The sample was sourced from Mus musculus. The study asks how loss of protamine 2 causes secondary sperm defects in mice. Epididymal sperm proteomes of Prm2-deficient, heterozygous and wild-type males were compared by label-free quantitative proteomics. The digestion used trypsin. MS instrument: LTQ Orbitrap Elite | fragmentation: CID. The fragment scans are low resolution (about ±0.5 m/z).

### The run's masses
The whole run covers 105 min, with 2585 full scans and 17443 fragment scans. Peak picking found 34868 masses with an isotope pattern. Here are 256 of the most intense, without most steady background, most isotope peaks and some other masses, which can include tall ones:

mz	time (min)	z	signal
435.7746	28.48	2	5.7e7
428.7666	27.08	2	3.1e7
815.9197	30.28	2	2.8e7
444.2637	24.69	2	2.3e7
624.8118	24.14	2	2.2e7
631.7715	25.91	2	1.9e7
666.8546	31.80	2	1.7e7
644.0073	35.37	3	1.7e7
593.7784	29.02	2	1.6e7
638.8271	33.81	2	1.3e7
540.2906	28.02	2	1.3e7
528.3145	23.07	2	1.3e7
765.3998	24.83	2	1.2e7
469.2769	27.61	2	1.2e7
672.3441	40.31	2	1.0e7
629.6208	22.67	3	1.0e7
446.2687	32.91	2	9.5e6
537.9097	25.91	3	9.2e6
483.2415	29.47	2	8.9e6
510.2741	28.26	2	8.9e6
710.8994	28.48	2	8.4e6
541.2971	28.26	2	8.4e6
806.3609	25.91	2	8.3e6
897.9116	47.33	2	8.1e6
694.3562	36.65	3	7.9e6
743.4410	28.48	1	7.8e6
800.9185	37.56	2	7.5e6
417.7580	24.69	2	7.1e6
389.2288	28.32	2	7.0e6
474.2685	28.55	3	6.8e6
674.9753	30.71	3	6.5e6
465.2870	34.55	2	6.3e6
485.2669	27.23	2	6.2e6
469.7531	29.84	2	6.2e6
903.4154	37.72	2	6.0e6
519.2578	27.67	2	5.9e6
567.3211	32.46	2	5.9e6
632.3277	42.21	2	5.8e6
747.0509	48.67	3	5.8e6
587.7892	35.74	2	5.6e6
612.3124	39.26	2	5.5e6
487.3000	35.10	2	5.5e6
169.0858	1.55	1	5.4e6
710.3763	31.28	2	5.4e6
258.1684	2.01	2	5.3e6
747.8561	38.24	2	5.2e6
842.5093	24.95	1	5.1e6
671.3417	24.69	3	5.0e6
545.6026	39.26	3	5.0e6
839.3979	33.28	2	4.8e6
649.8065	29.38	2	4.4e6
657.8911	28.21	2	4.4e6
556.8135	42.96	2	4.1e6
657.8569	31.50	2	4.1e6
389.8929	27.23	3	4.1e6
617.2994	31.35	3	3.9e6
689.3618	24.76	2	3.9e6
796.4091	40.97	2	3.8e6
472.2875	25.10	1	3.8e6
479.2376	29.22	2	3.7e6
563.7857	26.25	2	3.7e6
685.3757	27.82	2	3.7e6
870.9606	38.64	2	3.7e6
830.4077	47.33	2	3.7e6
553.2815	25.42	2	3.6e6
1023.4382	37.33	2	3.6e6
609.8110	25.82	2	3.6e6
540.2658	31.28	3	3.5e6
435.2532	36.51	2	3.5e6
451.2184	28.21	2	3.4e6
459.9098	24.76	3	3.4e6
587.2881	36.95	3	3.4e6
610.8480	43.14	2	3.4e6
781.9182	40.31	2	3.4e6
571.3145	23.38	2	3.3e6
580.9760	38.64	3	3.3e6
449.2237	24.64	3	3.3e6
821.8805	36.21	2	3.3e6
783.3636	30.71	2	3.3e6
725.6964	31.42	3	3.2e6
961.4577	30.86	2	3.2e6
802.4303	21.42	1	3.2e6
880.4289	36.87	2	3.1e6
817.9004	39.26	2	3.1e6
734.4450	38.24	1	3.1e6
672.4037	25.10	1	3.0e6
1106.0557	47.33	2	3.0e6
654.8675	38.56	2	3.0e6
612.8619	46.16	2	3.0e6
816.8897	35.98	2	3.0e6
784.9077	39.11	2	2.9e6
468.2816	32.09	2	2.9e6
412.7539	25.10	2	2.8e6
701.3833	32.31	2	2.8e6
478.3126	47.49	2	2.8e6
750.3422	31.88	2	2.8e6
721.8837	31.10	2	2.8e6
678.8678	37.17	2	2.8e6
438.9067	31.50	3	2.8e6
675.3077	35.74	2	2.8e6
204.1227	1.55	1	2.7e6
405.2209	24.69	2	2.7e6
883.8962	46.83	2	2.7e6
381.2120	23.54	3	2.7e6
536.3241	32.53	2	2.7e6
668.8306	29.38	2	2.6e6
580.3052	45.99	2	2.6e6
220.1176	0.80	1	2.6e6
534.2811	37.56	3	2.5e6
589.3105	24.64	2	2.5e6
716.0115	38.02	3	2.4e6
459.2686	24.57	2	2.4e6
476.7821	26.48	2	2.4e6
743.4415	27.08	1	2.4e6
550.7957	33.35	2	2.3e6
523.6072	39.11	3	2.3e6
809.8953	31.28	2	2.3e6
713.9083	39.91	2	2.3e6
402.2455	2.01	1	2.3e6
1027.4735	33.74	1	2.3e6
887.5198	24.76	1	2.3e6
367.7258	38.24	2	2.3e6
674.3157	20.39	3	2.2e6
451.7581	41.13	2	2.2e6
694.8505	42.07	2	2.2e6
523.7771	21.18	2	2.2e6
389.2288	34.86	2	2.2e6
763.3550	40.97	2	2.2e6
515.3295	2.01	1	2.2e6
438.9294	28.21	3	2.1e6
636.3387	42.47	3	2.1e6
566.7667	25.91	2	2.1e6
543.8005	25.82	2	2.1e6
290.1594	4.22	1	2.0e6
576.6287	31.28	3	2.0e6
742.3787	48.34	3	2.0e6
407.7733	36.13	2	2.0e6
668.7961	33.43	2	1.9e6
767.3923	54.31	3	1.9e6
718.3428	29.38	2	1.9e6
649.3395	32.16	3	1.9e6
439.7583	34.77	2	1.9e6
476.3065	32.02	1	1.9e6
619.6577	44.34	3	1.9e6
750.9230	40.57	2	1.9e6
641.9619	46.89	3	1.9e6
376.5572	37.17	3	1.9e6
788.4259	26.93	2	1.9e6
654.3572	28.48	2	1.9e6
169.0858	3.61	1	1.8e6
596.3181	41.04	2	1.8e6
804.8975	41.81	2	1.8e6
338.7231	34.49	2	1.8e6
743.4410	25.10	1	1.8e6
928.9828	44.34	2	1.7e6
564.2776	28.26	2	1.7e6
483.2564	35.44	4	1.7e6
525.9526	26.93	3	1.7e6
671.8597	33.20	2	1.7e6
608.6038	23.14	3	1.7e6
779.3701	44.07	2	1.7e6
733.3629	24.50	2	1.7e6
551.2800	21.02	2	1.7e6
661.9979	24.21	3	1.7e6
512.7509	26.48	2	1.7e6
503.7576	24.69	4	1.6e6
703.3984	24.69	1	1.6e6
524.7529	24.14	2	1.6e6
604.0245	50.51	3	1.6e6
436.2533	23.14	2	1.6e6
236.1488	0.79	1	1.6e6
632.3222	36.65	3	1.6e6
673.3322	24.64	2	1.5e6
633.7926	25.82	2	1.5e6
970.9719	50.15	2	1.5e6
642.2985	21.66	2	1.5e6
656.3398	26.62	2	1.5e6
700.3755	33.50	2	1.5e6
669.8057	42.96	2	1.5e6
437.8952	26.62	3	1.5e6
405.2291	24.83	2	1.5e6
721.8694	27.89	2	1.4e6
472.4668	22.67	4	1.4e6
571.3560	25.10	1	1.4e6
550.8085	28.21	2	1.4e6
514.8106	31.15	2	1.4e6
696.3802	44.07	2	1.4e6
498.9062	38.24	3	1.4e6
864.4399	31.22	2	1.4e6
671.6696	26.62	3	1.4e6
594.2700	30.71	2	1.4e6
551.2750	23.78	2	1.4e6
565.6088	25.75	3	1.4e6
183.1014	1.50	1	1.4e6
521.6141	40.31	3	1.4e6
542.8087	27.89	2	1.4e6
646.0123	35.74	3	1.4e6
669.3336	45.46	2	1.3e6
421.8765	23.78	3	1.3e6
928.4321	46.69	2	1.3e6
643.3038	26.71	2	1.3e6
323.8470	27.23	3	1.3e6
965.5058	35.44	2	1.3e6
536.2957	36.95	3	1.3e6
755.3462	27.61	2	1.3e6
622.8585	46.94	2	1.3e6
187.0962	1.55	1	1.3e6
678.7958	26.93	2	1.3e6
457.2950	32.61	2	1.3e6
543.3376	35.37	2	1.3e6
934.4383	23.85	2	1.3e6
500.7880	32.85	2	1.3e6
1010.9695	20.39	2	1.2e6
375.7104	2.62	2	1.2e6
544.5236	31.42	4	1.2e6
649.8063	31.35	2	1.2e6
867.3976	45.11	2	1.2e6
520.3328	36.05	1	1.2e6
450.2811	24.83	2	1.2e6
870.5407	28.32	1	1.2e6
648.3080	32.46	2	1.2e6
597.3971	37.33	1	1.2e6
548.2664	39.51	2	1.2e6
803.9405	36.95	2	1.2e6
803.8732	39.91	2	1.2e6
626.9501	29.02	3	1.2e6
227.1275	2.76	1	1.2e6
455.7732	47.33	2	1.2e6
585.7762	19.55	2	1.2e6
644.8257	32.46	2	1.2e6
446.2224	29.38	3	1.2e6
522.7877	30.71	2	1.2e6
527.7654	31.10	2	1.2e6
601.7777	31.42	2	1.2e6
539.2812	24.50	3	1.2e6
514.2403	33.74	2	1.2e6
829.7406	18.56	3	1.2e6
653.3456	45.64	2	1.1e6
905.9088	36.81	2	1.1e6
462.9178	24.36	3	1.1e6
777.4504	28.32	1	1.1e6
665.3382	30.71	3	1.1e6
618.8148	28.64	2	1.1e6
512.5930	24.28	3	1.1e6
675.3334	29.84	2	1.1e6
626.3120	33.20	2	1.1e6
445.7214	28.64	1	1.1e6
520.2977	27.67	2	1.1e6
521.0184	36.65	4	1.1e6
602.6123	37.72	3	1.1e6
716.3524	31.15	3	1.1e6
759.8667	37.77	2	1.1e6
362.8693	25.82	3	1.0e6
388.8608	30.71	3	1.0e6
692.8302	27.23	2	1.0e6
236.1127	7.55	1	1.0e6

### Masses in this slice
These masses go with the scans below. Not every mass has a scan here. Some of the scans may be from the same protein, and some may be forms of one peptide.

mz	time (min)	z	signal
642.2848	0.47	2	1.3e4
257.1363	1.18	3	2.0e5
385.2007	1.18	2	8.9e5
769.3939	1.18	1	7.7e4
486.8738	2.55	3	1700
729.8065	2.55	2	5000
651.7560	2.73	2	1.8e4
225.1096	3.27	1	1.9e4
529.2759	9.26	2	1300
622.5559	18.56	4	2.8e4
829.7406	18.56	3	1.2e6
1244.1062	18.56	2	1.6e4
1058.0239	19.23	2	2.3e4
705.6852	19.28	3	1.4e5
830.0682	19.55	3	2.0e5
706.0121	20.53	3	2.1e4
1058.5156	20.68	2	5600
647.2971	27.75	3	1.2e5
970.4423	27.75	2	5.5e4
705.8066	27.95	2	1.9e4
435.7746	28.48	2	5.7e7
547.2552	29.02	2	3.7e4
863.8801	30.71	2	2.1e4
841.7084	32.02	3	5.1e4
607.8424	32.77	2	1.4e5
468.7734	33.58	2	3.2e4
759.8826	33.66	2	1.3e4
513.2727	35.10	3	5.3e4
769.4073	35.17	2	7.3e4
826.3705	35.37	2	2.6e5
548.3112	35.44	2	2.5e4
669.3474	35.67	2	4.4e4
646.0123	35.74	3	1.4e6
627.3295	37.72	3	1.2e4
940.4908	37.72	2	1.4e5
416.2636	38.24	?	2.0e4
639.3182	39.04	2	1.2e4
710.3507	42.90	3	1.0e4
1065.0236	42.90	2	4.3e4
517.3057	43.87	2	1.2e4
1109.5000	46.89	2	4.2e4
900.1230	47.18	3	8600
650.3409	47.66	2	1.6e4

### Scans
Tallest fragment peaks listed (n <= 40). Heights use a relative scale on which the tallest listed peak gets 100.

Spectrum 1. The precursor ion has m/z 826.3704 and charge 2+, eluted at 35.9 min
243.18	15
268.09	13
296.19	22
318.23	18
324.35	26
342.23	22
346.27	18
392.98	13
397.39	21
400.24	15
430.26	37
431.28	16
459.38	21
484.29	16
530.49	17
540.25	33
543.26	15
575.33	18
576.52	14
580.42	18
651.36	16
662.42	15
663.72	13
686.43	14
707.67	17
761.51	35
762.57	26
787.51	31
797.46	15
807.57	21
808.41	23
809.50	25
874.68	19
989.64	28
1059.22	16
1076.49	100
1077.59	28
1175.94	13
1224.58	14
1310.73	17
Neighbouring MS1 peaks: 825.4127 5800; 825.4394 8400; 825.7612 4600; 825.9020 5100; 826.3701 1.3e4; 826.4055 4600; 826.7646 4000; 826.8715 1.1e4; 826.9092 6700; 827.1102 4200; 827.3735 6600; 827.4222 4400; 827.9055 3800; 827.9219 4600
Fragment ions: y3 (397.39), y4 (484.29), y6 (686.43), y7 (787.51), y8 (874.68), y9 (989.64), y10 (1076.49), y12 (1310.73), b2 (243.18), b3 (342.23), b6 (663.72), b3-H2O (324.35), y10 isotope (1077.59)
Hits:
#1 EIVSFSDSTSDSYSK, high
Source protein: Cylicin-1 (Cylc1, A0A1B0GR13)

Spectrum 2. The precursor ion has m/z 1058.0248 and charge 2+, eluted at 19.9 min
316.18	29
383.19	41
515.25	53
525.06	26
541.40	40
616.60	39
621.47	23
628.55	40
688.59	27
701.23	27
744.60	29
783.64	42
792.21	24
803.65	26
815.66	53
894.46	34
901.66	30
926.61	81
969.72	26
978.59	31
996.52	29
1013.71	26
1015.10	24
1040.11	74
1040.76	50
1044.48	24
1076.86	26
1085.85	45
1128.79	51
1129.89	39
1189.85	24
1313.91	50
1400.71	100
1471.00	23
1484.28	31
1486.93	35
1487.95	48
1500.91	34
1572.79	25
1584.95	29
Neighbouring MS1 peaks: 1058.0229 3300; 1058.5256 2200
Fragment ions: y6 (616.60), y7 (744.60), y8 (815.66), y11 (1128.79), y13 (1313.91), y14 (1400.71), y14++ (701.23), y15 (1487.95), b6 (541.40), b7 (628.55), y21-H2O++ (1013.71), b11-H2O (969.72), y11 isotope (1129.89)
Hits:
#1 AAQQAASSSGQGQQAQTPTGIK, fairly high
Source protein: a variant or close relative of Casein kinase I isoform alpha (Csnk1a1, Q8BK63)

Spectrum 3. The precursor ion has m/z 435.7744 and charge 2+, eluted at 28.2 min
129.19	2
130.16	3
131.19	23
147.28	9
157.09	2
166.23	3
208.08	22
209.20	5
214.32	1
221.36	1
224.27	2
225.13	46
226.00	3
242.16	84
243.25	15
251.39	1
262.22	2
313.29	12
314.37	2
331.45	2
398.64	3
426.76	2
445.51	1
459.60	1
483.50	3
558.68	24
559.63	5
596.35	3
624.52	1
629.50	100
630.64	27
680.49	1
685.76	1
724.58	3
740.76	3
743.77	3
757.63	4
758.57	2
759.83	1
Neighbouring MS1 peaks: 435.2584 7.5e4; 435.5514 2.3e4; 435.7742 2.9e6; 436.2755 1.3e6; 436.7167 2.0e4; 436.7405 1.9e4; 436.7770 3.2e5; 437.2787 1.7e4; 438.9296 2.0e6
Fragment ions: y1 (147.28), y5 (558.68), y6 (629.50), y7 (757.63), b2 (242.16), b3 (313.29), b7 (724.58), y1-H2O (129.19), y1-NH3 (130.16), b2-H2O (224.27), b2-NH3 (225.13), a2 (214.32), y5 isotope (559.63), y6 isotope (630.64), y7 isotope (758.57)
Hits:
#1 IQALNALK, high
Source protein: Armadillo repeat-containing protein 12 (Armc12, Q80X86)

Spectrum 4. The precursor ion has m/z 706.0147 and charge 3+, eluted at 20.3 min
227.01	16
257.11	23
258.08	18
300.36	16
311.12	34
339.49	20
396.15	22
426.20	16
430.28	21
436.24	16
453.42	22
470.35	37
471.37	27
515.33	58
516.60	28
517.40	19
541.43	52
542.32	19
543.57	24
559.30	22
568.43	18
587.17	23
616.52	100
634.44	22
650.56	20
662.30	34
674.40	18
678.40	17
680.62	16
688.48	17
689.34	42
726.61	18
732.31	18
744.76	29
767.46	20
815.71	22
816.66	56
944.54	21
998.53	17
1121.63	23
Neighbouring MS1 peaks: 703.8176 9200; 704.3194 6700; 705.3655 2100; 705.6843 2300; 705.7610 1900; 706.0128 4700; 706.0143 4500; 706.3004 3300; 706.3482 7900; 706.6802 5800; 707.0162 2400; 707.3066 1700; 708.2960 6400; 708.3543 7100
Fragment ions: y5 (515.33), y6 (616.52), y8 (816.66), y9 (944.54), b5 (470.35), b6 (541.43), b13++ (587.17), y3-NH3 (300.36), b5-NH3 (453.42), b6 isotope (542.32)
Hits:
#1 AAQQAASSSGQGQQAQ(deam)TPTGIK, low
#2 AAQQAASSSGQGQQ(deam)AQTPTGIK, very low
#3 AAQQ(deam)AASSSGQGQQAQTPTGIK, very low
#4 AAQ(deam)QAASSSGQGQQAQTPTGIK, very low
Same sequence; the site is what is uncertain.
Source protein: a variant or close relative of Casein kinase I isoform alpha (Csnk1a1, Q8BK63), if the peptide is right

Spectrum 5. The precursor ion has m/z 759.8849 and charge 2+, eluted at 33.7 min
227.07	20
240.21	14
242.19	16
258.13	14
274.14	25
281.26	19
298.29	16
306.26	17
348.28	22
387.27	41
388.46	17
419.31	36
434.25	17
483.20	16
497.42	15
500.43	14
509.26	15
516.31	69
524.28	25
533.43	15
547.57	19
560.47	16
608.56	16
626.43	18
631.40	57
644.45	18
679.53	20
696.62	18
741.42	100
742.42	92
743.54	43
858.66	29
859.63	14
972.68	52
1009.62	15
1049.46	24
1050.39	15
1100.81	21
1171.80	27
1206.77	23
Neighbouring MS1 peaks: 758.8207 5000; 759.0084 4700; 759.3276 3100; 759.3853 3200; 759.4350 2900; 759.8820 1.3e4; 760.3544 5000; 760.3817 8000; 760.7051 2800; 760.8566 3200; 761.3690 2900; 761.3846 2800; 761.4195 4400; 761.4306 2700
Fragment ions: y2 (274.14), y3 (387.27), y4 (516.31), y5 (631.40), y7 (858.66), y8 (972.68), y9 (1100.81), y10 (1171.80), b3 (348.28), b4 (419.31), b5 (547.57), b6-NH3 (644.45), y7 isotope (859.63)
Hits:
#1 LSM(ox)AQNVQDELVR, high
Source protein: Predicted gene, 61592 (Gm61592, A0ABA7IW14)

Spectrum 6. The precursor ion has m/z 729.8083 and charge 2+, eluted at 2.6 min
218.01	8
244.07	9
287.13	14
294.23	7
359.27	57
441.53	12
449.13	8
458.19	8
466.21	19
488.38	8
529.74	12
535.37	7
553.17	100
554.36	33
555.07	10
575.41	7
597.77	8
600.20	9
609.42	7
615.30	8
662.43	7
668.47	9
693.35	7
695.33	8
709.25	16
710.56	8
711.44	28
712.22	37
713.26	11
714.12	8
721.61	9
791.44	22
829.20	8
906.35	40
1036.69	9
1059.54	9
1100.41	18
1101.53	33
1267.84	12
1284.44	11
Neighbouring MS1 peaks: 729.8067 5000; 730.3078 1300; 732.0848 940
Fragment ions: y4 (466.21), y5 (553.17), y10 (1100.41), b2 (244.07), b3 (359.27), b5 (575.41), b6 (662.43), b8 (906.35), b12 (1284.44), y4-NH3 (449.13), y5-H2O (535.37), prec-NH3++ (721.61), y5 isotope (554.36)
Hits:
#1 RSDSESEDSSGFR, high
Source protein: Cylicin-1 (Cylc1, A0A1B0GR13)

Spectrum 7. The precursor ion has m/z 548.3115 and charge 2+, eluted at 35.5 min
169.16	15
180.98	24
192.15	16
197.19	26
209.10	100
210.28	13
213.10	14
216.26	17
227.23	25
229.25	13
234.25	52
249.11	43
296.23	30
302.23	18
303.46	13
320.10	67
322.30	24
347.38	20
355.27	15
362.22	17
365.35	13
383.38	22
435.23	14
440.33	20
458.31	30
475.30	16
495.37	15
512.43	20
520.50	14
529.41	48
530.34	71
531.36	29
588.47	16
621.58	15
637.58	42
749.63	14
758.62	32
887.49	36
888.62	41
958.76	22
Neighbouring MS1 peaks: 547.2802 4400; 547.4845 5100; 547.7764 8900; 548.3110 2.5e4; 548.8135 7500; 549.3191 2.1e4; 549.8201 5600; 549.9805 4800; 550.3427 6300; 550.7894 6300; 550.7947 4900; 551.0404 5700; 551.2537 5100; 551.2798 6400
Fragment ions: y2 (234.25), y3 (347.38), y5 (475.30), y6 (588.47), y8 (758.62), y9 (887.49), y10 (958.76), b2 (209.10), b6 (621.58), b8 (749.63), y2-H2O (216.26), b3-H2O (320.10)
Hits:
#1 HAEGILGALSK, high
Source protein: Predicted gene, 61592 (Gm61592, A0ABA7IW14)

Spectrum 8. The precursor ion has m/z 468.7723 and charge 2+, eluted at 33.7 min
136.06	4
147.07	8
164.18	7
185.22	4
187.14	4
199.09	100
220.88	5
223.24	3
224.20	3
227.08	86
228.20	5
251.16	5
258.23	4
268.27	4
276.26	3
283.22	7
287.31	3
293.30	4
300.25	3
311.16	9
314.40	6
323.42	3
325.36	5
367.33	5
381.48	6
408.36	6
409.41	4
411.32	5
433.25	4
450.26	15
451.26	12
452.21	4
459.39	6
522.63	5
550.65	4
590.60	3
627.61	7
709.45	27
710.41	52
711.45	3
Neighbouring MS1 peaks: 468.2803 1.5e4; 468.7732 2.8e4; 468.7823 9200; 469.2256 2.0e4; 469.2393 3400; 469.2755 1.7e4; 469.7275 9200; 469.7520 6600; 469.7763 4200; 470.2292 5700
Fragment ions: y1 (147.07), y2 (276.26), y6 (710.41), b2 (227.08), b3 (314.40), y2-H2O (258.23), b4-H2O (459.39), a2 (199.09), imm Y (136.06), y6 isotope (711.45)
Hits:
#1 LLSYLAQ(deam)K, fairly high
Source protein: Armadillo repeat-containing protein 12 (Armc12, Q80X86)

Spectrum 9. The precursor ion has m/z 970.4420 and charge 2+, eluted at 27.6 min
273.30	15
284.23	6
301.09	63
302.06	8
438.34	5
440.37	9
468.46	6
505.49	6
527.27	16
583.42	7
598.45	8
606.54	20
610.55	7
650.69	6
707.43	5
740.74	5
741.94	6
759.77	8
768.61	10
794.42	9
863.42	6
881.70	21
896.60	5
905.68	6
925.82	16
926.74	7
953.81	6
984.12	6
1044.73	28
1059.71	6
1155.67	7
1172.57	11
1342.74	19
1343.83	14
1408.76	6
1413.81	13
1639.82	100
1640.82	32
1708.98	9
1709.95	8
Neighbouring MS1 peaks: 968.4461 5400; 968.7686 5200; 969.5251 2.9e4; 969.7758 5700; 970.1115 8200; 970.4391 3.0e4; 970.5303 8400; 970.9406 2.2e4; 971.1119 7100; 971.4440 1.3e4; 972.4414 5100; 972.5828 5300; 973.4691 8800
Fragment ions: y5 (505.49), y6 (606.54), y7 (707.43), y8 (794.42), y9 (881.70), y10 (1044.73), y11 (1172.57), y13 (1342.74), y14 (1413.81), y16 (1639.82), b2 (301.09), b4 (527.27), b5 (598.45), b7 (768.61), b8 (896.60), b9 (1059.71), b16 (1708.98), y9-H2O (863.42), y11-NH3 (1155.67), b2-NH3 (284.23), a2 (273.30), a7 (740.74), y13 isotope (1343.83), y16 isotope (1640.82), b16 isotope (1709.95)
Hits:
#1 HYPEAGIQYSSTTTGDGR, high
Source protein: NADH dehydrogenase [ubiquinone] 1 alpha subcomplex subunit 10, mitochondrial (Ndufa10, Q99LC3)

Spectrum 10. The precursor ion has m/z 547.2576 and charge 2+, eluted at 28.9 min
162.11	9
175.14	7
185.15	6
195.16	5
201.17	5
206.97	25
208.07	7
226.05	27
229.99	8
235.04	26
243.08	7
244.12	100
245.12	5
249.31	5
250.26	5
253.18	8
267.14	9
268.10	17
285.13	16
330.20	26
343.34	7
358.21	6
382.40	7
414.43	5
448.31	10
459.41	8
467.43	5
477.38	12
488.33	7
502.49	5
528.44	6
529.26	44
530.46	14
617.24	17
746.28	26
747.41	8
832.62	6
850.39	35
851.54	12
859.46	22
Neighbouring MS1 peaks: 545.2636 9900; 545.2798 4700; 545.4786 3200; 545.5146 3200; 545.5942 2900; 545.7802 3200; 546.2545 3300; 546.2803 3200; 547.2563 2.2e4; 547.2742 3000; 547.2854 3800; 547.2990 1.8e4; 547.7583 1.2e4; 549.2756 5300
Fragment ions: y2 (244.12), y4 (488.33), y5 (617.24), y6 (746.28), y7 (859.46), b2 (235.04), b4 (477.38), b7 (850.39), b3-H2O (330.20), a2 (206.97), y6 isotope (747.41), b7 isotope (851.54)
Hits:
#1 FSIEEEDPK, high
Source protein: Fibronectin type 3 and ankyrin repeat domains 1 protein (Fank1, Q9DAM9)

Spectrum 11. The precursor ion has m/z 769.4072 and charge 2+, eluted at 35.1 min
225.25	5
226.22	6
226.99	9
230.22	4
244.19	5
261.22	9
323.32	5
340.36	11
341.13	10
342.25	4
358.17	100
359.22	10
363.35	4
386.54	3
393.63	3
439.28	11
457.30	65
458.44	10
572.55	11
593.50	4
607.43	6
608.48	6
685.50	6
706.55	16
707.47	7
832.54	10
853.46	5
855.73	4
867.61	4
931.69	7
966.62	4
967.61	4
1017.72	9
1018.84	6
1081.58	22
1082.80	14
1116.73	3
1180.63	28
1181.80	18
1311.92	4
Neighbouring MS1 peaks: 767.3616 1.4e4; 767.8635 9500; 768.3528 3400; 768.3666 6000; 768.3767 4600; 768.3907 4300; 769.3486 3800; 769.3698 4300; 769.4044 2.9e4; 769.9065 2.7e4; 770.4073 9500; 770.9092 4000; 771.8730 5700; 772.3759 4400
Fragment ions: y2 (261.22), y3 (358.17), y4 (457.30), y5 (572.55), y6 (685.50), y7 (832.54), y8 (931.69), b2 (226.99), b6 (607.43), b7 (706.55), b8 (853.46), b9 (966.62), b10 (1081.58), b11 (1180.63), y2-NH3 (244.19), y3-H2O (340.36), y4-H2O (439.28), y3 isotope (359.22), y4 isotope (458.44), b7 isotope (707.47), b11 isotope (1181.80)
Hits:
#1 ILEGGHVM(ox)IDVPNK, high
Source protein: Fibronectin type 3 and ankyrin repeat domains 1 protein (Fank1, Q9DAM9)

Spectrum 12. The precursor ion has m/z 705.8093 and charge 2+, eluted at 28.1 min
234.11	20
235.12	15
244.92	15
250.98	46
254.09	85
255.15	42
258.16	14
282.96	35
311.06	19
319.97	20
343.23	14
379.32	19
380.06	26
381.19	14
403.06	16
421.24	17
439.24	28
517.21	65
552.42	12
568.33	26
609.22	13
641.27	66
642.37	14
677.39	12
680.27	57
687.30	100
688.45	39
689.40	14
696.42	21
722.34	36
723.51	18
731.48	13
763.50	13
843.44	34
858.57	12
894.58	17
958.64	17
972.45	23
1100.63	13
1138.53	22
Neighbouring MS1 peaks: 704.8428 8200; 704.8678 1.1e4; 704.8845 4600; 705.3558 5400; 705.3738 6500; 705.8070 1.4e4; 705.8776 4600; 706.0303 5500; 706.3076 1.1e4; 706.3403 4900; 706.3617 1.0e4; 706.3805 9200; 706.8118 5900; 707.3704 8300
Fragment ions: y3 (403.06), y4 (517.21), y5 (680.27), y6 (843.44), y7 (972.45), y8 (1100.63), b2 (311.06), b3 (439.24), b4 (568.33), b5 (731.48), b6 (894.58), b3-H2O (421.24), a2 (282.96)
Hits:
#1 FYQEYYNNNR, high
Source protein: Sperm microtubule associated protein 2 (Spmap2, Q9JMB1)

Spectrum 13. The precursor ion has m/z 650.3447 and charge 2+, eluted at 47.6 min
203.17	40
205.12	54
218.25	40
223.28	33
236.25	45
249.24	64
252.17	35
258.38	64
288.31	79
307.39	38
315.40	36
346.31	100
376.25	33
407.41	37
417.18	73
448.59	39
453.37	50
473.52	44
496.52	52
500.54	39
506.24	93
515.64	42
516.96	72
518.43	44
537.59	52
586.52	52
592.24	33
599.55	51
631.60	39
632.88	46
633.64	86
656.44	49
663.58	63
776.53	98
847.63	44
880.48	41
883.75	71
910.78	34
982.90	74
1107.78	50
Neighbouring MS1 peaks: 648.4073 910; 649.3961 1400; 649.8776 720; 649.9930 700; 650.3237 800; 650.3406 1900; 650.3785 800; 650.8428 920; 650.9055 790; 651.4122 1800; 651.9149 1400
Fragment ions: y3 (346.31), y4 (417.18), y6 (663.58), y7 (776.53), y8 (847.63), b2 (205.12), b4 (453.37), b8 (883.75)
Hits:
#1 FGFTALM(ox)VAAQK, low
Source protein: Fibronectin type 3 and ankyrin repeat domains 1 protein (Fank1, Q9DAM9), if the peptide is right

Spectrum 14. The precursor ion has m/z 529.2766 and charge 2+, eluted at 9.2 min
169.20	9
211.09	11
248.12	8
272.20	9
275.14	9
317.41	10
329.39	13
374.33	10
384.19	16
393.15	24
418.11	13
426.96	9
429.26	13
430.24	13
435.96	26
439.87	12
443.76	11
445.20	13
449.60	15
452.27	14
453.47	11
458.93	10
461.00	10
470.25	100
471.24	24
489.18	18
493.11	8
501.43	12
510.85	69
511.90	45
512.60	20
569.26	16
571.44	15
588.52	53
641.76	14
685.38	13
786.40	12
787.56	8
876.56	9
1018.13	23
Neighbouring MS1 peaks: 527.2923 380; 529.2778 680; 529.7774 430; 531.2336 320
Fragment ions: y2 (272.20), y4 (470.25), y5 (569.26), b4 (418.11), b5 (489.18), b7 (685.38), b8 (786.40), y4-H2O (452.27), y4 isotope (471.24)
Hits:
#1 AAQM(ox)AVPTPR, high
Source protein: Sperm microtubule associated protein 2 (Spmap2, Q9JMB1)

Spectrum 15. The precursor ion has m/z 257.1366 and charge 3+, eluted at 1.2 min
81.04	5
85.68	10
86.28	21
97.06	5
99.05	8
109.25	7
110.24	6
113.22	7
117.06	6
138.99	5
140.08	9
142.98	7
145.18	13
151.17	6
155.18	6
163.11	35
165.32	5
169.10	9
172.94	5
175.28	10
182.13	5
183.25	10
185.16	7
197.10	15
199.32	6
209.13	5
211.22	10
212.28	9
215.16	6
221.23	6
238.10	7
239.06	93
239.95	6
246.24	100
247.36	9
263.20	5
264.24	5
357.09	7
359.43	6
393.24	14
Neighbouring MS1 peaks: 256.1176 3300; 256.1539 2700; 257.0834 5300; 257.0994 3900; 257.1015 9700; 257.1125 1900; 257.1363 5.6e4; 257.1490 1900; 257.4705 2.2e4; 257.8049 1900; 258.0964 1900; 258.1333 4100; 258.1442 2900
Fragment ions: y1 (175.28), y2 (246.24), y3 (359.43), b2 (145.18), b4-H2O (393.24), imm L/I (86.28)
Hits:
#1 GSHELAR, fairly high
Source protein: Isoform 5 of Outer dense fiber protein 2 (Odf2, A3KGV1-5) (or a close relative)

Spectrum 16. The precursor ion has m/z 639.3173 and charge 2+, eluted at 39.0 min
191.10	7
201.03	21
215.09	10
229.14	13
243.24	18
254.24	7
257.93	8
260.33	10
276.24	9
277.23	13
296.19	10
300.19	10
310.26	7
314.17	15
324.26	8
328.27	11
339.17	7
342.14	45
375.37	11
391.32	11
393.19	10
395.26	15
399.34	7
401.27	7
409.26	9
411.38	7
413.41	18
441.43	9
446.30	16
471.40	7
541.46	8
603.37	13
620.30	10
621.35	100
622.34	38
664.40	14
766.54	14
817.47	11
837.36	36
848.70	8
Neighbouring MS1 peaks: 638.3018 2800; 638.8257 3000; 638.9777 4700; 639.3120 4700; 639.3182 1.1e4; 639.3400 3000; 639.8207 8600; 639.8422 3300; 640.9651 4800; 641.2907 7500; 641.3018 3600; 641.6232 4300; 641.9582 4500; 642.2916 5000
Fragment ions: y2 (276.24), y3 (391.32), y6 (766.54), y7 (837.36), b2 (229.14), b3 (342.14), b4 (441.43), b3-H2O (324.26), a2 (201.03), a3 (314.17), a4 (413.41)
Hits:
#1 IDLVADM(ox)LDEK, high
Source protein: Armadillo repeat-containing protein 12 (Armc12, Q80X86)

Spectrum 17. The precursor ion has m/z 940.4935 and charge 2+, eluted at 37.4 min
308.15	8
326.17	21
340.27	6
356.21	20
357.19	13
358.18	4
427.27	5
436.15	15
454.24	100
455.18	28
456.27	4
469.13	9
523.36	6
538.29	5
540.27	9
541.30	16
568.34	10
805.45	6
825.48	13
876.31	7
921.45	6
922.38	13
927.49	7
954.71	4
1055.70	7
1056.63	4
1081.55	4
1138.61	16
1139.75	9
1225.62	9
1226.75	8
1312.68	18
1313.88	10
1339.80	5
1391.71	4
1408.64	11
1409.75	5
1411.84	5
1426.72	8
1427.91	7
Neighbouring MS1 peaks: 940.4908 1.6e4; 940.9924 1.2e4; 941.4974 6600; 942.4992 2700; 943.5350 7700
Fragment ions: y4 (454.24), y5 (541.30), y8 (825.48), y10 (1081.55), y11 (1138.61), y12 (1225.62), y13 (1312.68), y14 (1411.84), b4 (469.13), b5 (568.34), b9 (927.49), b10 (1055.70), b13 (1339.80), b14 (1426.72), y5-H2O (523.36), b14-H2O (1408.64), a5 (540.27), y4 isotope (455.18), b10 isotope (1056.63), y11 isotope (1139.75), y12 isotope (1226.75), y13 isotope (1313.88), b14 isotope (1427.91)
Hits:
#1 LPEEVSSGQQGNLSPPLK, high
Source protein: Leucine rich repeat containing 37A (Lrrc37a, B1AWG4)

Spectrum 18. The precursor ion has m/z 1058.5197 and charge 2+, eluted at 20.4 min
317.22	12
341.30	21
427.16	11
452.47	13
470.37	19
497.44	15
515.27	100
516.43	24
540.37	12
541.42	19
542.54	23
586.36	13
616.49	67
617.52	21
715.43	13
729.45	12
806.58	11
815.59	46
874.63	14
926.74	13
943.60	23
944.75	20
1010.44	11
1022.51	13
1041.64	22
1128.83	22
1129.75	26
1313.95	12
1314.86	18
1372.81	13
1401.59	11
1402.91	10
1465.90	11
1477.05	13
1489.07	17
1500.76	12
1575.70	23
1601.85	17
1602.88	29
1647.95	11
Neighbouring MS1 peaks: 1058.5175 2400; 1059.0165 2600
Fragment ions: y3 (317.22), y5 (515.27), y6 (616.49), y8 (815.59), y9 (943.60), y11 (1129.75), y13 (1314.86), b5 (470.37), b6 (541.42), b8 (715.43), b15 (1372.81), b16 (1500.76), b17 (1601.85), y5-H2O (497.44), b5-H2O (452.47), y5 isotope (516.43), y6 isotope (617.52)
Hits:
#1 AAQQAASSSGQGQ(deam)QAQTPTGIK, low
#2 AAQQAASSSGQ(deam)GQQAQTPTGIK, very low
#3 AAQQAASSSGQGQQ(deam)AQTPTGIK, very low
Same sequence; the site is what is uncertain.
Source protein: a variant or close relative of Casein kinase I isoform alpha (Csnk1a1, Q8BK63)

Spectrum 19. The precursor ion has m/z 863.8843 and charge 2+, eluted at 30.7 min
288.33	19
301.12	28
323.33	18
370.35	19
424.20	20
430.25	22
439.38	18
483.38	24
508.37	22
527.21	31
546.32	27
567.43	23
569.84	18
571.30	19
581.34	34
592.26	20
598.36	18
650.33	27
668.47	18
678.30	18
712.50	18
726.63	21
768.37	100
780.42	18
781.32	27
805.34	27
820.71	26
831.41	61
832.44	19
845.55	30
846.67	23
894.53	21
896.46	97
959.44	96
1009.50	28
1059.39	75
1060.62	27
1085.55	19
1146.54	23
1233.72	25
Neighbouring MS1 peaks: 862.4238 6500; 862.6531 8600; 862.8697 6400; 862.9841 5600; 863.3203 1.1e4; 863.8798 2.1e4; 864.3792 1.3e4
Compared with scan 9, this peptide measures about 213.12 Da lighter. Recurring here: scan 9's b2, b4, b5, b7, b8 and b9. Moved by the same mass: scan 9's y8 to 581.34 (y6 here), y10 to 831.41 (y8 here), y11 to 959.44 (y9 here).
Fragment ions: y6 (581.34), y8 (831.41), y9 (959.44), b2 (301.12), b4 (527.21), b5 (598.36), b7 (768.37), b8 (896.46), b9 (1059.39), b10 (1146.54), b11 (1233.72), y7-H2O (650.33), a3 (370.35), y8 isotope (832.44)
Hits:
#1 HYPEAGIQYSSTTTGD, high
Source protein: NADH dehydrogenase [ubiquinone] 1 alpha subcomplex subunit 10, mitochondrial (Ndufa10, Q99LC3)

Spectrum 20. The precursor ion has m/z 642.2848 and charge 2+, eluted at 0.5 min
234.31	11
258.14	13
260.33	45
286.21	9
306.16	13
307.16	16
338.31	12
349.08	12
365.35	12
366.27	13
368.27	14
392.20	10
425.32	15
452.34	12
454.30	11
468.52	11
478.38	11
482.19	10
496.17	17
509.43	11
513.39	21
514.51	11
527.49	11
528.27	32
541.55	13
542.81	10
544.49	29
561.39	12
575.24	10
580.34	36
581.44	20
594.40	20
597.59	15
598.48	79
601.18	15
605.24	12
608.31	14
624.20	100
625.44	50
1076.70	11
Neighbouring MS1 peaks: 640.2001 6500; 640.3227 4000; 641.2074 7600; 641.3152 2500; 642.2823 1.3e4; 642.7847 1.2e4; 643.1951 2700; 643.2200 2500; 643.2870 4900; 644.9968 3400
Fragment ions: y2 (234.31), y4 (392.20), y6 (594.40), b3 (258.14), b6 (561.39)
Hits:
#1 AVSTDSESDASSK, fairly high
Source protein: Cylicin-1 (Cylc1, A0A1B0GR13)

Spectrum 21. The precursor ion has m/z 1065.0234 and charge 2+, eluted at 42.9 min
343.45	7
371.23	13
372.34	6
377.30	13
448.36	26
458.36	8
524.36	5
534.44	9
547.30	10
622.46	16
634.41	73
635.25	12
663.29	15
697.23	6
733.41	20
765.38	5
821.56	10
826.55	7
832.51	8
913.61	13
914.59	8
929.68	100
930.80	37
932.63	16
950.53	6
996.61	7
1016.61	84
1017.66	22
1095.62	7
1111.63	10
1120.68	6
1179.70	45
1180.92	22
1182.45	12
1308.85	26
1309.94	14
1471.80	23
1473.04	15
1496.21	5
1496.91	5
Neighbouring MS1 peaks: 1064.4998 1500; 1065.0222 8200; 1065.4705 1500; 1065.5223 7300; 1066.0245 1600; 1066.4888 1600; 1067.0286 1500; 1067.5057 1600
Fragment ions: y3 (377.30), y4 (448.36), y5 (547.30), y6 (634.41), y7 (733.41), y8 (832.51), y9 (929.68), y10 (1016.61), y11 (1179.70), y12 (1308.85), y13 (1471.80), b8 (821.56), b9 (950.53), b10-H2O (1095.62), b11-H2O (1182.45), y6 isotope (635.25), y9 isotope (930.80), y10 isotope (1017.66), y12 isotope (1309.94)
Hits:
#1 VTSPSGEYEYSPVVSVATTR, high
Source protein: Fibronectin type 3 and ankyrin repeat domains 1 protein (Fank1, Q9DAM9)

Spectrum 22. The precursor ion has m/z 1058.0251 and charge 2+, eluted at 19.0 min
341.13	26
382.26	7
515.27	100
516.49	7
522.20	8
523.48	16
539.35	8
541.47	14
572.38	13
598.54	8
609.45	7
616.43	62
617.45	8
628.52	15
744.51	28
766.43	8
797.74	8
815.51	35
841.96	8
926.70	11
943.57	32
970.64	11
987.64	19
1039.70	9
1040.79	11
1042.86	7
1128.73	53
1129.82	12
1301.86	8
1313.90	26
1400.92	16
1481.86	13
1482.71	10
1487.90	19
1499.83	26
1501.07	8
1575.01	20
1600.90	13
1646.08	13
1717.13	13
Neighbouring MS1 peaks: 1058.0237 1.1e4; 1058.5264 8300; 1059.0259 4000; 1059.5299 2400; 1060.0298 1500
The same precursor as scan 2. Recurring here: scan 2's b7, y6, y7, y8, y11, y13, y14 and y15.
Fragment ions: y5 (515.27), y6 (616.43), y7 (744.51), y8 (815.51), y9 (943.57), y11 (1128.73), y13 (1313.90), y14 (1400.92), y15 (1487.90), y16 (1575.01), y17 (1646.08), y18 (1717.13), b6 (541.47), b7 (628.52), b11 (987.64), b16 (1499.83), b17 (1600.90), y6-H2O (598.54), y8-H2O (797.74), y9-NH3 (926.70), b4-NH3 (382.26), b6-H2O (523.48), b11-NH3 (970.64), b16-H2O (1481.86), y6 isotope (617.45), y11 isotope (1129.82), b16-H2O isotope (1482.71)
Hits:
#1 AAQQAASSSGQGQQAQTPTGIK, high
Source protein: a variant or close relative of Casein kinase I isoform alpha (Csnk1a1, Q8BK63)

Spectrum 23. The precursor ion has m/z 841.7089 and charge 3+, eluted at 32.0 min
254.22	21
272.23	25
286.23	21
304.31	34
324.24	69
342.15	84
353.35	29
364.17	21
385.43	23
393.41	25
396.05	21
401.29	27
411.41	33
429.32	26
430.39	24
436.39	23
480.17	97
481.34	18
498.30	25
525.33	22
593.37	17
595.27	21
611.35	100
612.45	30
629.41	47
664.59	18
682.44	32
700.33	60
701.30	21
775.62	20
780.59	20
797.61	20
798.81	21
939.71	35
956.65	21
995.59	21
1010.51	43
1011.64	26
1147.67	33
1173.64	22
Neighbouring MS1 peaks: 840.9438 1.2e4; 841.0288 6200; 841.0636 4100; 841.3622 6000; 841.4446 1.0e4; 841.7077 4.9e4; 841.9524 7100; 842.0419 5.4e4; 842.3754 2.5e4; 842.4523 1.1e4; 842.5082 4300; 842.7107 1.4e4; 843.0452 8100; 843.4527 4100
Fragment ions: y2 (304.31), y8 (1010.51), y9 (1147.67), y13++ (775.62), y21+++ (798.81), b6++ (324.24), y2-H2O (286.23), b3-H2O (342.15), b4-H2O (429.32), b6-H2O (629.41), b7-H2O (700.33), b9-H2O (956.65), y17++ or b18++ (995.59), b7-H2O isotope (701.30), y8 isotope (1011.64)
Hits:
#1 ETESSLAQQESSVHPSEYTEER, low
Source protein: Leucine rich repeat containing 37A (Lrrc37a, B1AWG4), if the peptide is right

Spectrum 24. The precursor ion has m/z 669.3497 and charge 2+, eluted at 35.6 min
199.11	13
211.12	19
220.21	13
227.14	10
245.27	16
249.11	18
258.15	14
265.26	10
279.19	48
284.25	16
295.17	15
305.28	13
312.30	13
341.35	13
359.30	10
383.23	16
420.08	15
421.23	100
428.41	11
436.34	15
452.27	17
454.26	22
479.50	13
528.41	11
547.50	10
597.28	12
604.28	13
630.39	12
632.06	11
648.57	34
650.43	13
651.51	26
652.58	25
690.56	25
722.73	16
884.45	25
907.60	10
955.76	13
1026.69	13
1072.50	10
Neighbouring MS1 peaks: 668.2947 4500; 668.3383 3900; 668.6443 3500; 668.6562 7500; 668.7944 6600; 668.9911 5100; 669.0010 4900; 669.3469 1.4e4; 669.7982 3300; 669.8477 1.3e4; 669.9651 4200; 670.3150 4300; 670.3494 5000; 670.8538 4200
Fragment ions: y2 (245.27), y3 (359.30), y6 (690.56), y8 (884.45), y9 (955.76), y10 (1026.69), b2 (199.11), b3 (312.30), b4 (383.23), b5 (454.26), b7 (648.57), b11++ (547.50), y3-H2O (341.35), b5-H2O (436.34), b7-H2O (630.39), a3 (284.25)
Hits:
#1 TPIAAGHPSM(ox)NLL, high
Source protein: Isocitrate dehydrogenase [NAD] subunit alpha, mitochondrial (Idh3a, Q9D6R2)

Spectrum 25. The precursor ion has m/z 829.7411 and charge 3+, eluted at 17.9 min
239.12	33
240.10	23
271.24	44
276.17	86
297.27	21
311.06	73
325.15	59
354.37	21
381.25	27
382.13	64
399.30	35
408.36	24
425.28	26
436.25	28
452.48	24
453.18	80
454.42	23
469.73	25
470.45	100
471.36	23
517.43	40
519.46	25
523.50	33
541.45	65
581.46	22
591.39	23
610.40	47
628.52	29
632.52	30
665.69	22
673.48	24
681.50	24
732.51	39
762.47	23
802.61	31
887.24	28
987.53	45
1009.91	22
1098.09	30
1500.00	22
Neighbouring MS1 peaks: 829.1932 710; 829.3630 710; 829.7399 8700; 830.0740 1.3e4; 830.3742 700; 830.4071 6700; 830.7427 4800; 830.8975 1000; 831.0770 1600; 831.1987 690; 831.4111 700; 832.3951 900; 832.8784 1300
Relative to scan 22, this peptide measures about 372.17 Da heavier. The peaks in common include scan 22's b6, b7, b11 and b16.
Fragment ions: y2 (276.17), y4 (519.46), y5 (632.52), y17++ (887.24), y20++ (1009.91), y20+++ (673.48), b3 (271.24), b4 (399.30), b5 (470.45), b6 (541.45), b7 (628.52), b9 (802.61), b11 (987.53), b16 (1500.00), b4-H2O (381.25), b5-H2O (452.48), b7-H2O (610.40), b5 isotope (471.36)
Hits:
#1 AAQQAASSSGQGQQAQTPTGIKDEK, high
Source protein: a variant or close relative of Casein kinase I isoform alpha (Csnk1a1, Q8BK63)

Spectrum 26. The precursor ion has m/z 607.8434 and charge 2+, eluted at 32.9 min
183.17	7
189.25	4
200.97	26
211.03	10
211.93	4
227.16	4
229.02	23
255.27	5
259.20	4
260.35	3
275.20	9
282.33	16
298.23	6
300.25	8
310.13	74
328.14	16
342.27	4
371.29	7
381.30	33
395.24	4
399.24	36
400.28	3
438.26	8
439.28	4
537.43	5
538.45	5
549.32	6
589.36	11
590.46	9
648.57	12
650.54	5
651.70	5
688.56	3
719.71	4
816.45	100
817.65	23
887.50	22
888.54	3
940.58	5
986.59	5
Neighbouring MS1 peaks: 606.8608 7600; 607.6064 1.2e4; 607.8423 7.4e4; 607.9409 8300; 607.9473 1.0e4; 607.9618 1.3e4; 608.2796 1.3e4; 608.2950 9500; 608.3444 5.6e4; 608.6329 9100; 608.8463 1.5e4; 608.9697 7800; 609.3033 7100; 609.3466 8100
Fragment ions: y2 (275.20), y3 (438.26), y5 (648.57), y7 (816.45), y8 (887.50), y9 (986.59), b2 (229.02), b3 (328.14), b4 (399.24), b9 (940.58), b2-H2O (211.03), b3-H2O (310.13), b4-H2O (381.30), b6-H2O (549.32), a3 (300.25), a4 (371.29), b4 isotope (400.28), y8 isotope (888.54)
Hits:
#1 EVVAPAPLYQK, high
Source protein: Leucine rich repeat containing 37A (Lrrc37a, B1AWG4)

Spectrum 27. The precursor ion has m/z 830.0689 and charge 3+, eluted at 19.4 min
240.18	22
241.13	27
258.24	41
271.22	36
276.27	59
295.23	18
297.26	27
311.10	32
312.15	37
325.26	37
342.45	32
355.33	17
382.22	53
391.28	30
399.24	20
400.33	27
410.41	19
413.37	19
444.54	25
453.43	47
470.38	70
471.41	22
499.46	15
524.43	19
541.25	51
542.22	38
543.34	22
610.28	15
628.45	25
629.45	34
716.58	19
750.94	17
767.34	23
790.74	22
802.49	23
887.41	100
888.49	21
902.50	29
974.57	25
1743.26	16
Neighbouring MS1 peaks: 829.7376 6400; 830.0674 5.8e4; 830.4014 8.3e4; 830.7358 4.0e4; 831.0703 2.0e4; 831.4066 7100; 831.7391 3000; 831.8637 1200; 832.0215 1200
Fragment ions: y2 (276.27), y3 (391.28), y8++ (444.54), y19++ (974.57), b3 (271.22), b4 (399.24), b5 (470.38), b6 (541.25), b7 (628.45), b9 (802.49), y2-H2O (258.24), b4-NH3 (382.22), b6-NH3 (524.43), y14++ or b16++ (750.94), y17++ or y8 (887.41), b5 isotope (471.41)
Hits:
#1 AAQQAASSSGQ(deam)GQQAQTPTGIKDEK, low
#2 AAQQAASSSGQGQQAQ(deam)TPTGIKDEK, very low
#3 AAQQAASSSGQGQQ(deam)AQTPTGIKDEK, very low
#4 AAQQAASSSGQGQ(deam)QAQTPTGIKDEK, very low
Same sequence; the site is what is uncertain.
Source protein: a variant or close relative of Casein kinase I isoform alpha (Csnk1a1, Q8BK63), if the peptide is right

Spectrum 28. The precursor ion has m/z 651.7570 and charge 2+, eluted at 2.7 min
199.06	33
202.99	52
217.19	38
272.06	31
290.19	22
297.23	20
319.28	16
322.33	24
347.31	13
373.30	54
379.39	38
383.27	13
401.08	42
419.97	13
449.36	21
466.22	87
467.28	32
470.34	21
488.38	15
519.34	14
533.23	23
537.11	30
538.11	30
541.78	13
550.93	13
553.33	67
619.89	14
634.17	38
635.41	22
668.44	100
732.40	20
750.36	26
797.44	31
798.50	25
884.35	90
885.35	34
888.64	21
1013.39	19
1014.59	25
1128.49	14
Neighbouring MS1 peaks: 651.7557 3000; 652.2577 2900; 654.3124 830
Relative to scan 6, the neutral mass is about 156.10 Da lighter. The peaks in common include that scan's y4 and y5. Moved by the same mass: that scan's b3 to 202.99 (b2 here), b8 to 750.36 (b7 here), b12 to 1128.49 (b11 here).
Fragment ions: y2 (322.33), y3 (379.39), y4 (466.22), y5 (553.33), y6 (668.44), y7 (797.44), y8 (884.35), y9 (1013.39), y10++ (550.93), b2 (202.99), b3 (290.19), b7 (750.36), b11 (1128.49), y4-NH3 (449.36), y10-H2O++ (541.78), b3-H2O (272.06), b4-H2O (401.08), b5-H2O (488.38), b7-H2O (732.40), y4 isotope (467.28), y8 isotope (885.35)
Hits:
#1 SDSESEDSSGFR, high
Source protein: Cylicin-1 (Cylc1, A0A1B0GR13)

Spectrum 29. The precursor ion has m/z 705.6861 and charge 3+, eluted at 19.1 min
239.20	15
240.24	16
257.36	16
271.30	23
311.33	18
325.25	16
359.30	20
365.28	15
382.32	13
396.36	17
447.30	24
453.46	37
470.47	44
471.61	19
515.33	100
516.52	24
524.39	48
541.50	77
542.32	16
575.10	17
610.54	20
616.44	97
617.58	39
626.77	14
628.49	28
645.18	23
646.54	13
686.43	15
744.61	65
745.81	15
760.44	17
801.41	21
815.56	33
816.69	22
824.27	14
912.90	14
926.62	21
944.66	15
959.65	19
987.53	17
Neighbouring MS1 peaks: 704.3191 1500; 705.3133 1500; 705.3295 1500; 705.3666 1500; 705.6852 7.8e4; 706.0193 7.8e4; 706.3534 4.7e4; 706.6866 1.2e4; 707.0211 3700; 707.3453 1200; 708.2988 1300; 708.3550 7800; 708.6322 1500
Same neutral mass as scan 22, in a different charge state and at about the same time. Recurring here: scan 22's b6, b7, b11, y5, y6, y7 and y8.
Fragment ions: y5 (515.33), y6 (616.44), y7 (744.61), y8 (815.56), b3 (271.30), b5 (470.47), b6 (541.50), b7 (628.49), b11 (987.53), b15++ (686.43), y9-NH3 (926.62), b4-NH3 (382.32), b6-NH3 (524.39), y5 isotope (516.52), b6 isotope (542.32), y6 isotope (617.58), y7 isotope (745.81), y8 isotope (816.69)
Hits:
#1 AAQQAASSSGQGQQAQTPTGIK, fairly high
Source protein: a variant or close relative of Casein kinase I isoform alpha (Csnk1a1, Q8BK63)

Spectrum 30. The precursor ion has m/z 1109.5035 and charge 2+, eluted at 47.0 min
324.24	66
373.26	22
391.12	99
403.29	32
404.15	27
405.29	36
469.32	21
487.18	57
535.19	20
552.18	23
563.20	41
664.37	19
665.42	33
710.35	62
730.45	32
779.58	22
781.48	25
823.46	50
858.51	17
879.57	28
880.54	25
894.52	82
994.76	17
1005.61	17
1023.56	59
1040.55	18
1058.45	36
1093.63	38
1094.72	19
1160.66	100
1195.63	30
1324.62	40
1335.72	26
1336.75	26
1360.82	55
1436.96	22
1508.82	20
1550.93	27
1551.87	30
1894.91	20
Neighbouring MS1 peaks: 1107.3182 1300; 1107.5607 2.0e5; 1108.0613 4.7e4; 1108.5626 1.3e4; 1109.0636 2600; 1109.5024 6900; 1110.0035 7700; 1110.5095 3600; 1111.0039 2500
Fragment ions: y3 (391.12), y5 (563.20), y6 (710.35), y7 (823.46), y8 (894.52), y9 (1023.56), y10 (1160.66), y12 (1360.82), y16 (1894.91), b2 (324.24), b3 (487.18), b5 (730.45), b6 (858.51), b8 (1058.45), b9 (1195.63), b10 (1324.62), b12 (1508.82), y3-H2O (373.26), y9-H2O (1005.61), b3-H2O (469.32), b8-H2O (1040.55)
Hits:
#1 WHYNEQSLHEALFGDESR, high
Source protein: Armadillo repeat-containing protein 12 (Armc12, Q80X86)

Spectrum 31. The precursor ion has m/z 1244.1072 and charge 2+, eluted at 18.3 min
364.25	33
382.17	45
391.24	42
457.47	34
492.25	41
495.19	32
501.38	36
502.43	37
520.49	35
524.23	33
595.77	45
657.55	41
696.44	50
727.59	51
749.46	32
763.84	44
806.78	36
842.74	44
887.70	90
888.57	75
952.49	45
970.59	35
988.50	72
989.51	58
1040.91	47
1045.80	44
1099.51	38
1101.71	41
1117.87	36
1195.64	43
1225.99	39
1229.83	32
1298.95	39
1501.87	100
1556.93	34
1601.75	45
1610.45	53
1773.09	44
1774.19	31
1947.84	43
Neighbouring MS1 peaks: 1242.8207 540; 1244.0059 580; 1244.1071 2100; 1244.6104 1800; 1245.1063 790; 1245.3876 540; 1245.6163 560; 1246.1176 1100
Relative to scan 22, the neutral mass is about 372.16 Da heavier. Moved by the same mass: scan 22's y5 to 887.70 (y8 here), y6 to 988.50 (y9 here), y14 to 1773.09 (y17 here).
Fragment ions: y3 (391.24), y8 (887.70), y9 (988.50), y17 (1773.09), b11-NH3 or y9-H2O (970.59), y17 isotope (1774.19)
Hits:
#1 AAQQAASSSGQGQQAQTPTGIKDEK, low
Source protein: a variant or close relative of Casein kinase I isoform alpha (Csnk1a1, Q8BK63), if the peptide is right

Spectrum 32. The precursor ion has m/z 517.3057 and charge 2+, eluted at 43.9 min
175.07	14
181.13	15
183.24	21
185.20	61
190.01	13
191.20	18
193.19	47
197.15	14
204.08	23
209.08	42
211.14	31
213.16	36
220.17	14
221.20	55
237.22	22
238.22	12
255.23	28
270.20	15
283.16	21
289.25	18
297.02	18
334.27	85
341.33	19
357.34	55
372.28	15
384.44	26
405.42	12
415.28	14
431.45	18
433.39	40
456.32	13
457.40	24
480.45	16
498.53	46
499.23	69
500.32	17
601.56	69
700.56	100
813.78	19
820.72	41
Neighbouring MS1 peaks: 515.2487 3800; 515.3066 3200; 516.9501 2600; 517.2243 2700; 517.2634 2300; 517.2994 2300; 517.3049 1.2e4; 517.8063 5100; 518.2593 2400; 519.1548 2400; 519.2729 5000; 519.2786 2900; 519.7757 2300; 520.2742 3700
Fragment ions: y4 (431.45), y6 (601.56), y7 (700.56), y8 (813.78), b2 (221.20), b3 (334.27), b4 (433.39), b4-H2O (415.28), a2 (193.19), a4 (405.42)
Hits:
#1 GYIVGINLGK, high
Source protein: Testis-specific serine/threonine-protein kinase 2 (Tssk2, O54863)

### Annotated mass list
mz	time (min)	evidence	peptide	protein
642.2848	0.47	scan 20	AVSTDSESDASSK	Cylc1
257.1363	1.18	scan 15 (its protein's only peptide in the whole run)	GSHELAR	Odf2 (or a close relative) (rests on one peptide)
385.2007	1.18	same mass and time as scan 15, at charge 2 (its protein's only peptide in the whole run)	GSHELAR	Odf2 (or a close relative) (rests on one peptide)
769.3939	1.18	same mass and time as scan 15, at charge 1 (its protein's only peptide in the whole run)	GSHELAR	Odf2 (or a close relative) (rests on one peptide)
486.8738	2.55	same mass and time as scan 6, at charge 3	RSDSESEDSSGFR	Cylc1
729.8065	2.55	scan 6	RSDSESEDSSGFR	Cylc1
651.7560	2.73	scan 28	SDSESEDSSGFR	Cylc1
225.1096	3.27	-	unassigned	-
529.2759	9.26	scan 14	AAQM(ox)AVPTPR	Spmap2
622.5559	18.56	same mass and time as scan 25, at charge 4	AAQQAASSSGQGQQAQTPTGIKDEK	a variant or close relative of Csnk1a1
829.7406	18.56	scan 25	AAQQAASSSGQGQQAQTPTGIKDEK	a variant or close relative of Csnk1a1
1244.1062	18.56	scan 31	AAQQAASSSGQGQQAQTPTGIKDEK (uncertain)	a variant or close relative of Csnk1a1, if the peptide is right
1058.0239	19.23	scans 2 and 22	AAQQAASSSGQGQQAQTPTGIK	a variant or close relative of Csnk1a1
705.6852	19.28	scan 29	AAQQAASSSGQGQQAQTPTGIK	a variant or close relative of Csnk1a1
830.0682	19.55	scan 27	AAQQAASSSGQ(deam)GQQAQTPTGIKDEK (only a guess)	a variant or close relative of Csnk1a1, if the peptide is right
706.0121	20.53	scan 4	AAQQAASSSGQGQQAQ(deam)TPTGIK (uncertain)	a variant or close relative of Csnk1a1, if the peptide is right
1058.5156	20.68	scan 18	AAQQAASSSGQGQ(deam)QAQTPTGIK (site uncertain)	a variant or close relative of Csnk1a1
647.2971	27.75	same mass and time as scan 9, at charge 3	HYPEAGIQYSSTTTGDGR	Ndufa10
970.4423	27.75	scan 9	HYPEAGIQYSSTTTGDGR	Ndufa10
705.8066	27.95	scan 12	FYQEYYNNNR	Spmap2
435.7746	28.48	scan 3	IQALNALK	Armc12
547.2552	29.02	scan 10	FSIEEEDPK	Fank1
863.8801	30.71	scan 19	HYPEAGIQYSSTTTGD	Ndufa10
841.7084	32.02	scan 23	ETESSLAQQESSVHPSEYTEER (uncertain)	Lrrc37a, if the peptide is right
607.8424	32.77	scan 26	EVVAPAPLYQK	Lrrc37a
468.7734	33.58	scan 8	LLSYLAQ(deam)K	Armc12
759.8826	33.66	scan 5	LSM(ox)AQNVQDELVR	Predicted gene, 61592 (A0ABA7IW14)
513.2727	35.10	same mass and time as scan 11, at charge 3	ILEGGHVM(ox)IDVPNK	Fank1
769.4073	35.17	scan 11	ILEGGHVM(ox)IDVPNK	Fank1
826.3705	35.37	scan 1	EIVSFSDSTSDSYSK	Cylc1
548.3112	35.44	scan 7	HAEGILGALSK	Predicted gene, 61592 (A0ABA7IW14)
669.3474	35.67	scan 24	TPIAAGHPSM(ox)NLL	Idh3a
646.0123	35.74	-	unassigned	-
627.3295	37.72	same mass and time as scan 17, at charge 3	LPEEVSSGQQGNLSPPLK	Lrrc37a
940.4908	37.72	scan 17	LPEEVSSGQQGNLSPPLK	Lrrc37a
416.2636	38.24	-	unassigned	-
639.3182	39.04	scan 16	IDLVADM(ox)LDEK	Armc12
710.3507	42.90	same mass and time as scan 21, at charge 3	VTSPSGEYEYSPVVSVATTR	Fank1
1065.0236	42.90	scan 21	VTSPSGEYEYSPVVSVATTR	Fank1
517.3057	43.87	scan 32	GYIVGINLGK	Tssk2
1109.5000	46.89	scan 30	WHYNEQSLHEALFGDESR	Armc12
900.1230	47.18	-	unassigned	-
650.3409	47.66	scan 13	FGFTALM(ox)VAAQK (only a guess)	Fank1, if the peptide is right

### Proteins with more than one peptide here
- Scans 1, 6, 20 and 28: 4 peptides of Cylicin-1 (Cylc1, A0A1B0GR13). These scans cover residues 419-431, 510-524 and 533-545 of its 642 residues.
- Scans 2, 18, 22, 25 and 29: 2 peptides of Casein kinase I isoform alpha (Csnk1a1, Q8BK63) or of its close relatives. Scans 4, 27 and 31 may belong here too.
- Scans 3, 8, 16 and 30: 4 peptides of Armadillo repeat-containing protein 12 (Armc12, Q80X86). These scans cover residues 112-122, 128-135, 212-219 and 272-289 of its 340 residues.
- Scans 5 and 7: 2 peptides of Predicted gene, 61592 (Gm61592, A0ABA7IW14). These scans cover residues 15-27 and 46-56 of its 682 residues.
- Scans 9 and 19: 2 peptides of NADH dehydrogenase [ubiquinone] 1 alpha subcomplex subunit 10, mitochondrial (Ndufa10, Q99LC3). These scans cover residues 85-102 of its 355 residues.
- Scans 10, 11 and 21: 3 peptides of Fibronectin type 3 and ankyrin repeat domains 1 protein (Fank1, Q9DAM9). These scans cover residues 47-55, 87-106 and 129-142 of its 344 residues. Scan 13 may belong here too.
- Scans 12 and 14: 2 peptides of Sperm microtubule associated protein 2 (Spmap2, Q9JMB1). These scans cover residues 195-204 and 250-259 of its 375 residues.
- Scans 17 and 26: 2 peptides of Leucine rich repeat containing 37A (Lrrc37a, B1AWG4). These scans cover residues 884-901 and 1206-1216 of its 3298 residues. Scan 23 may belong here too.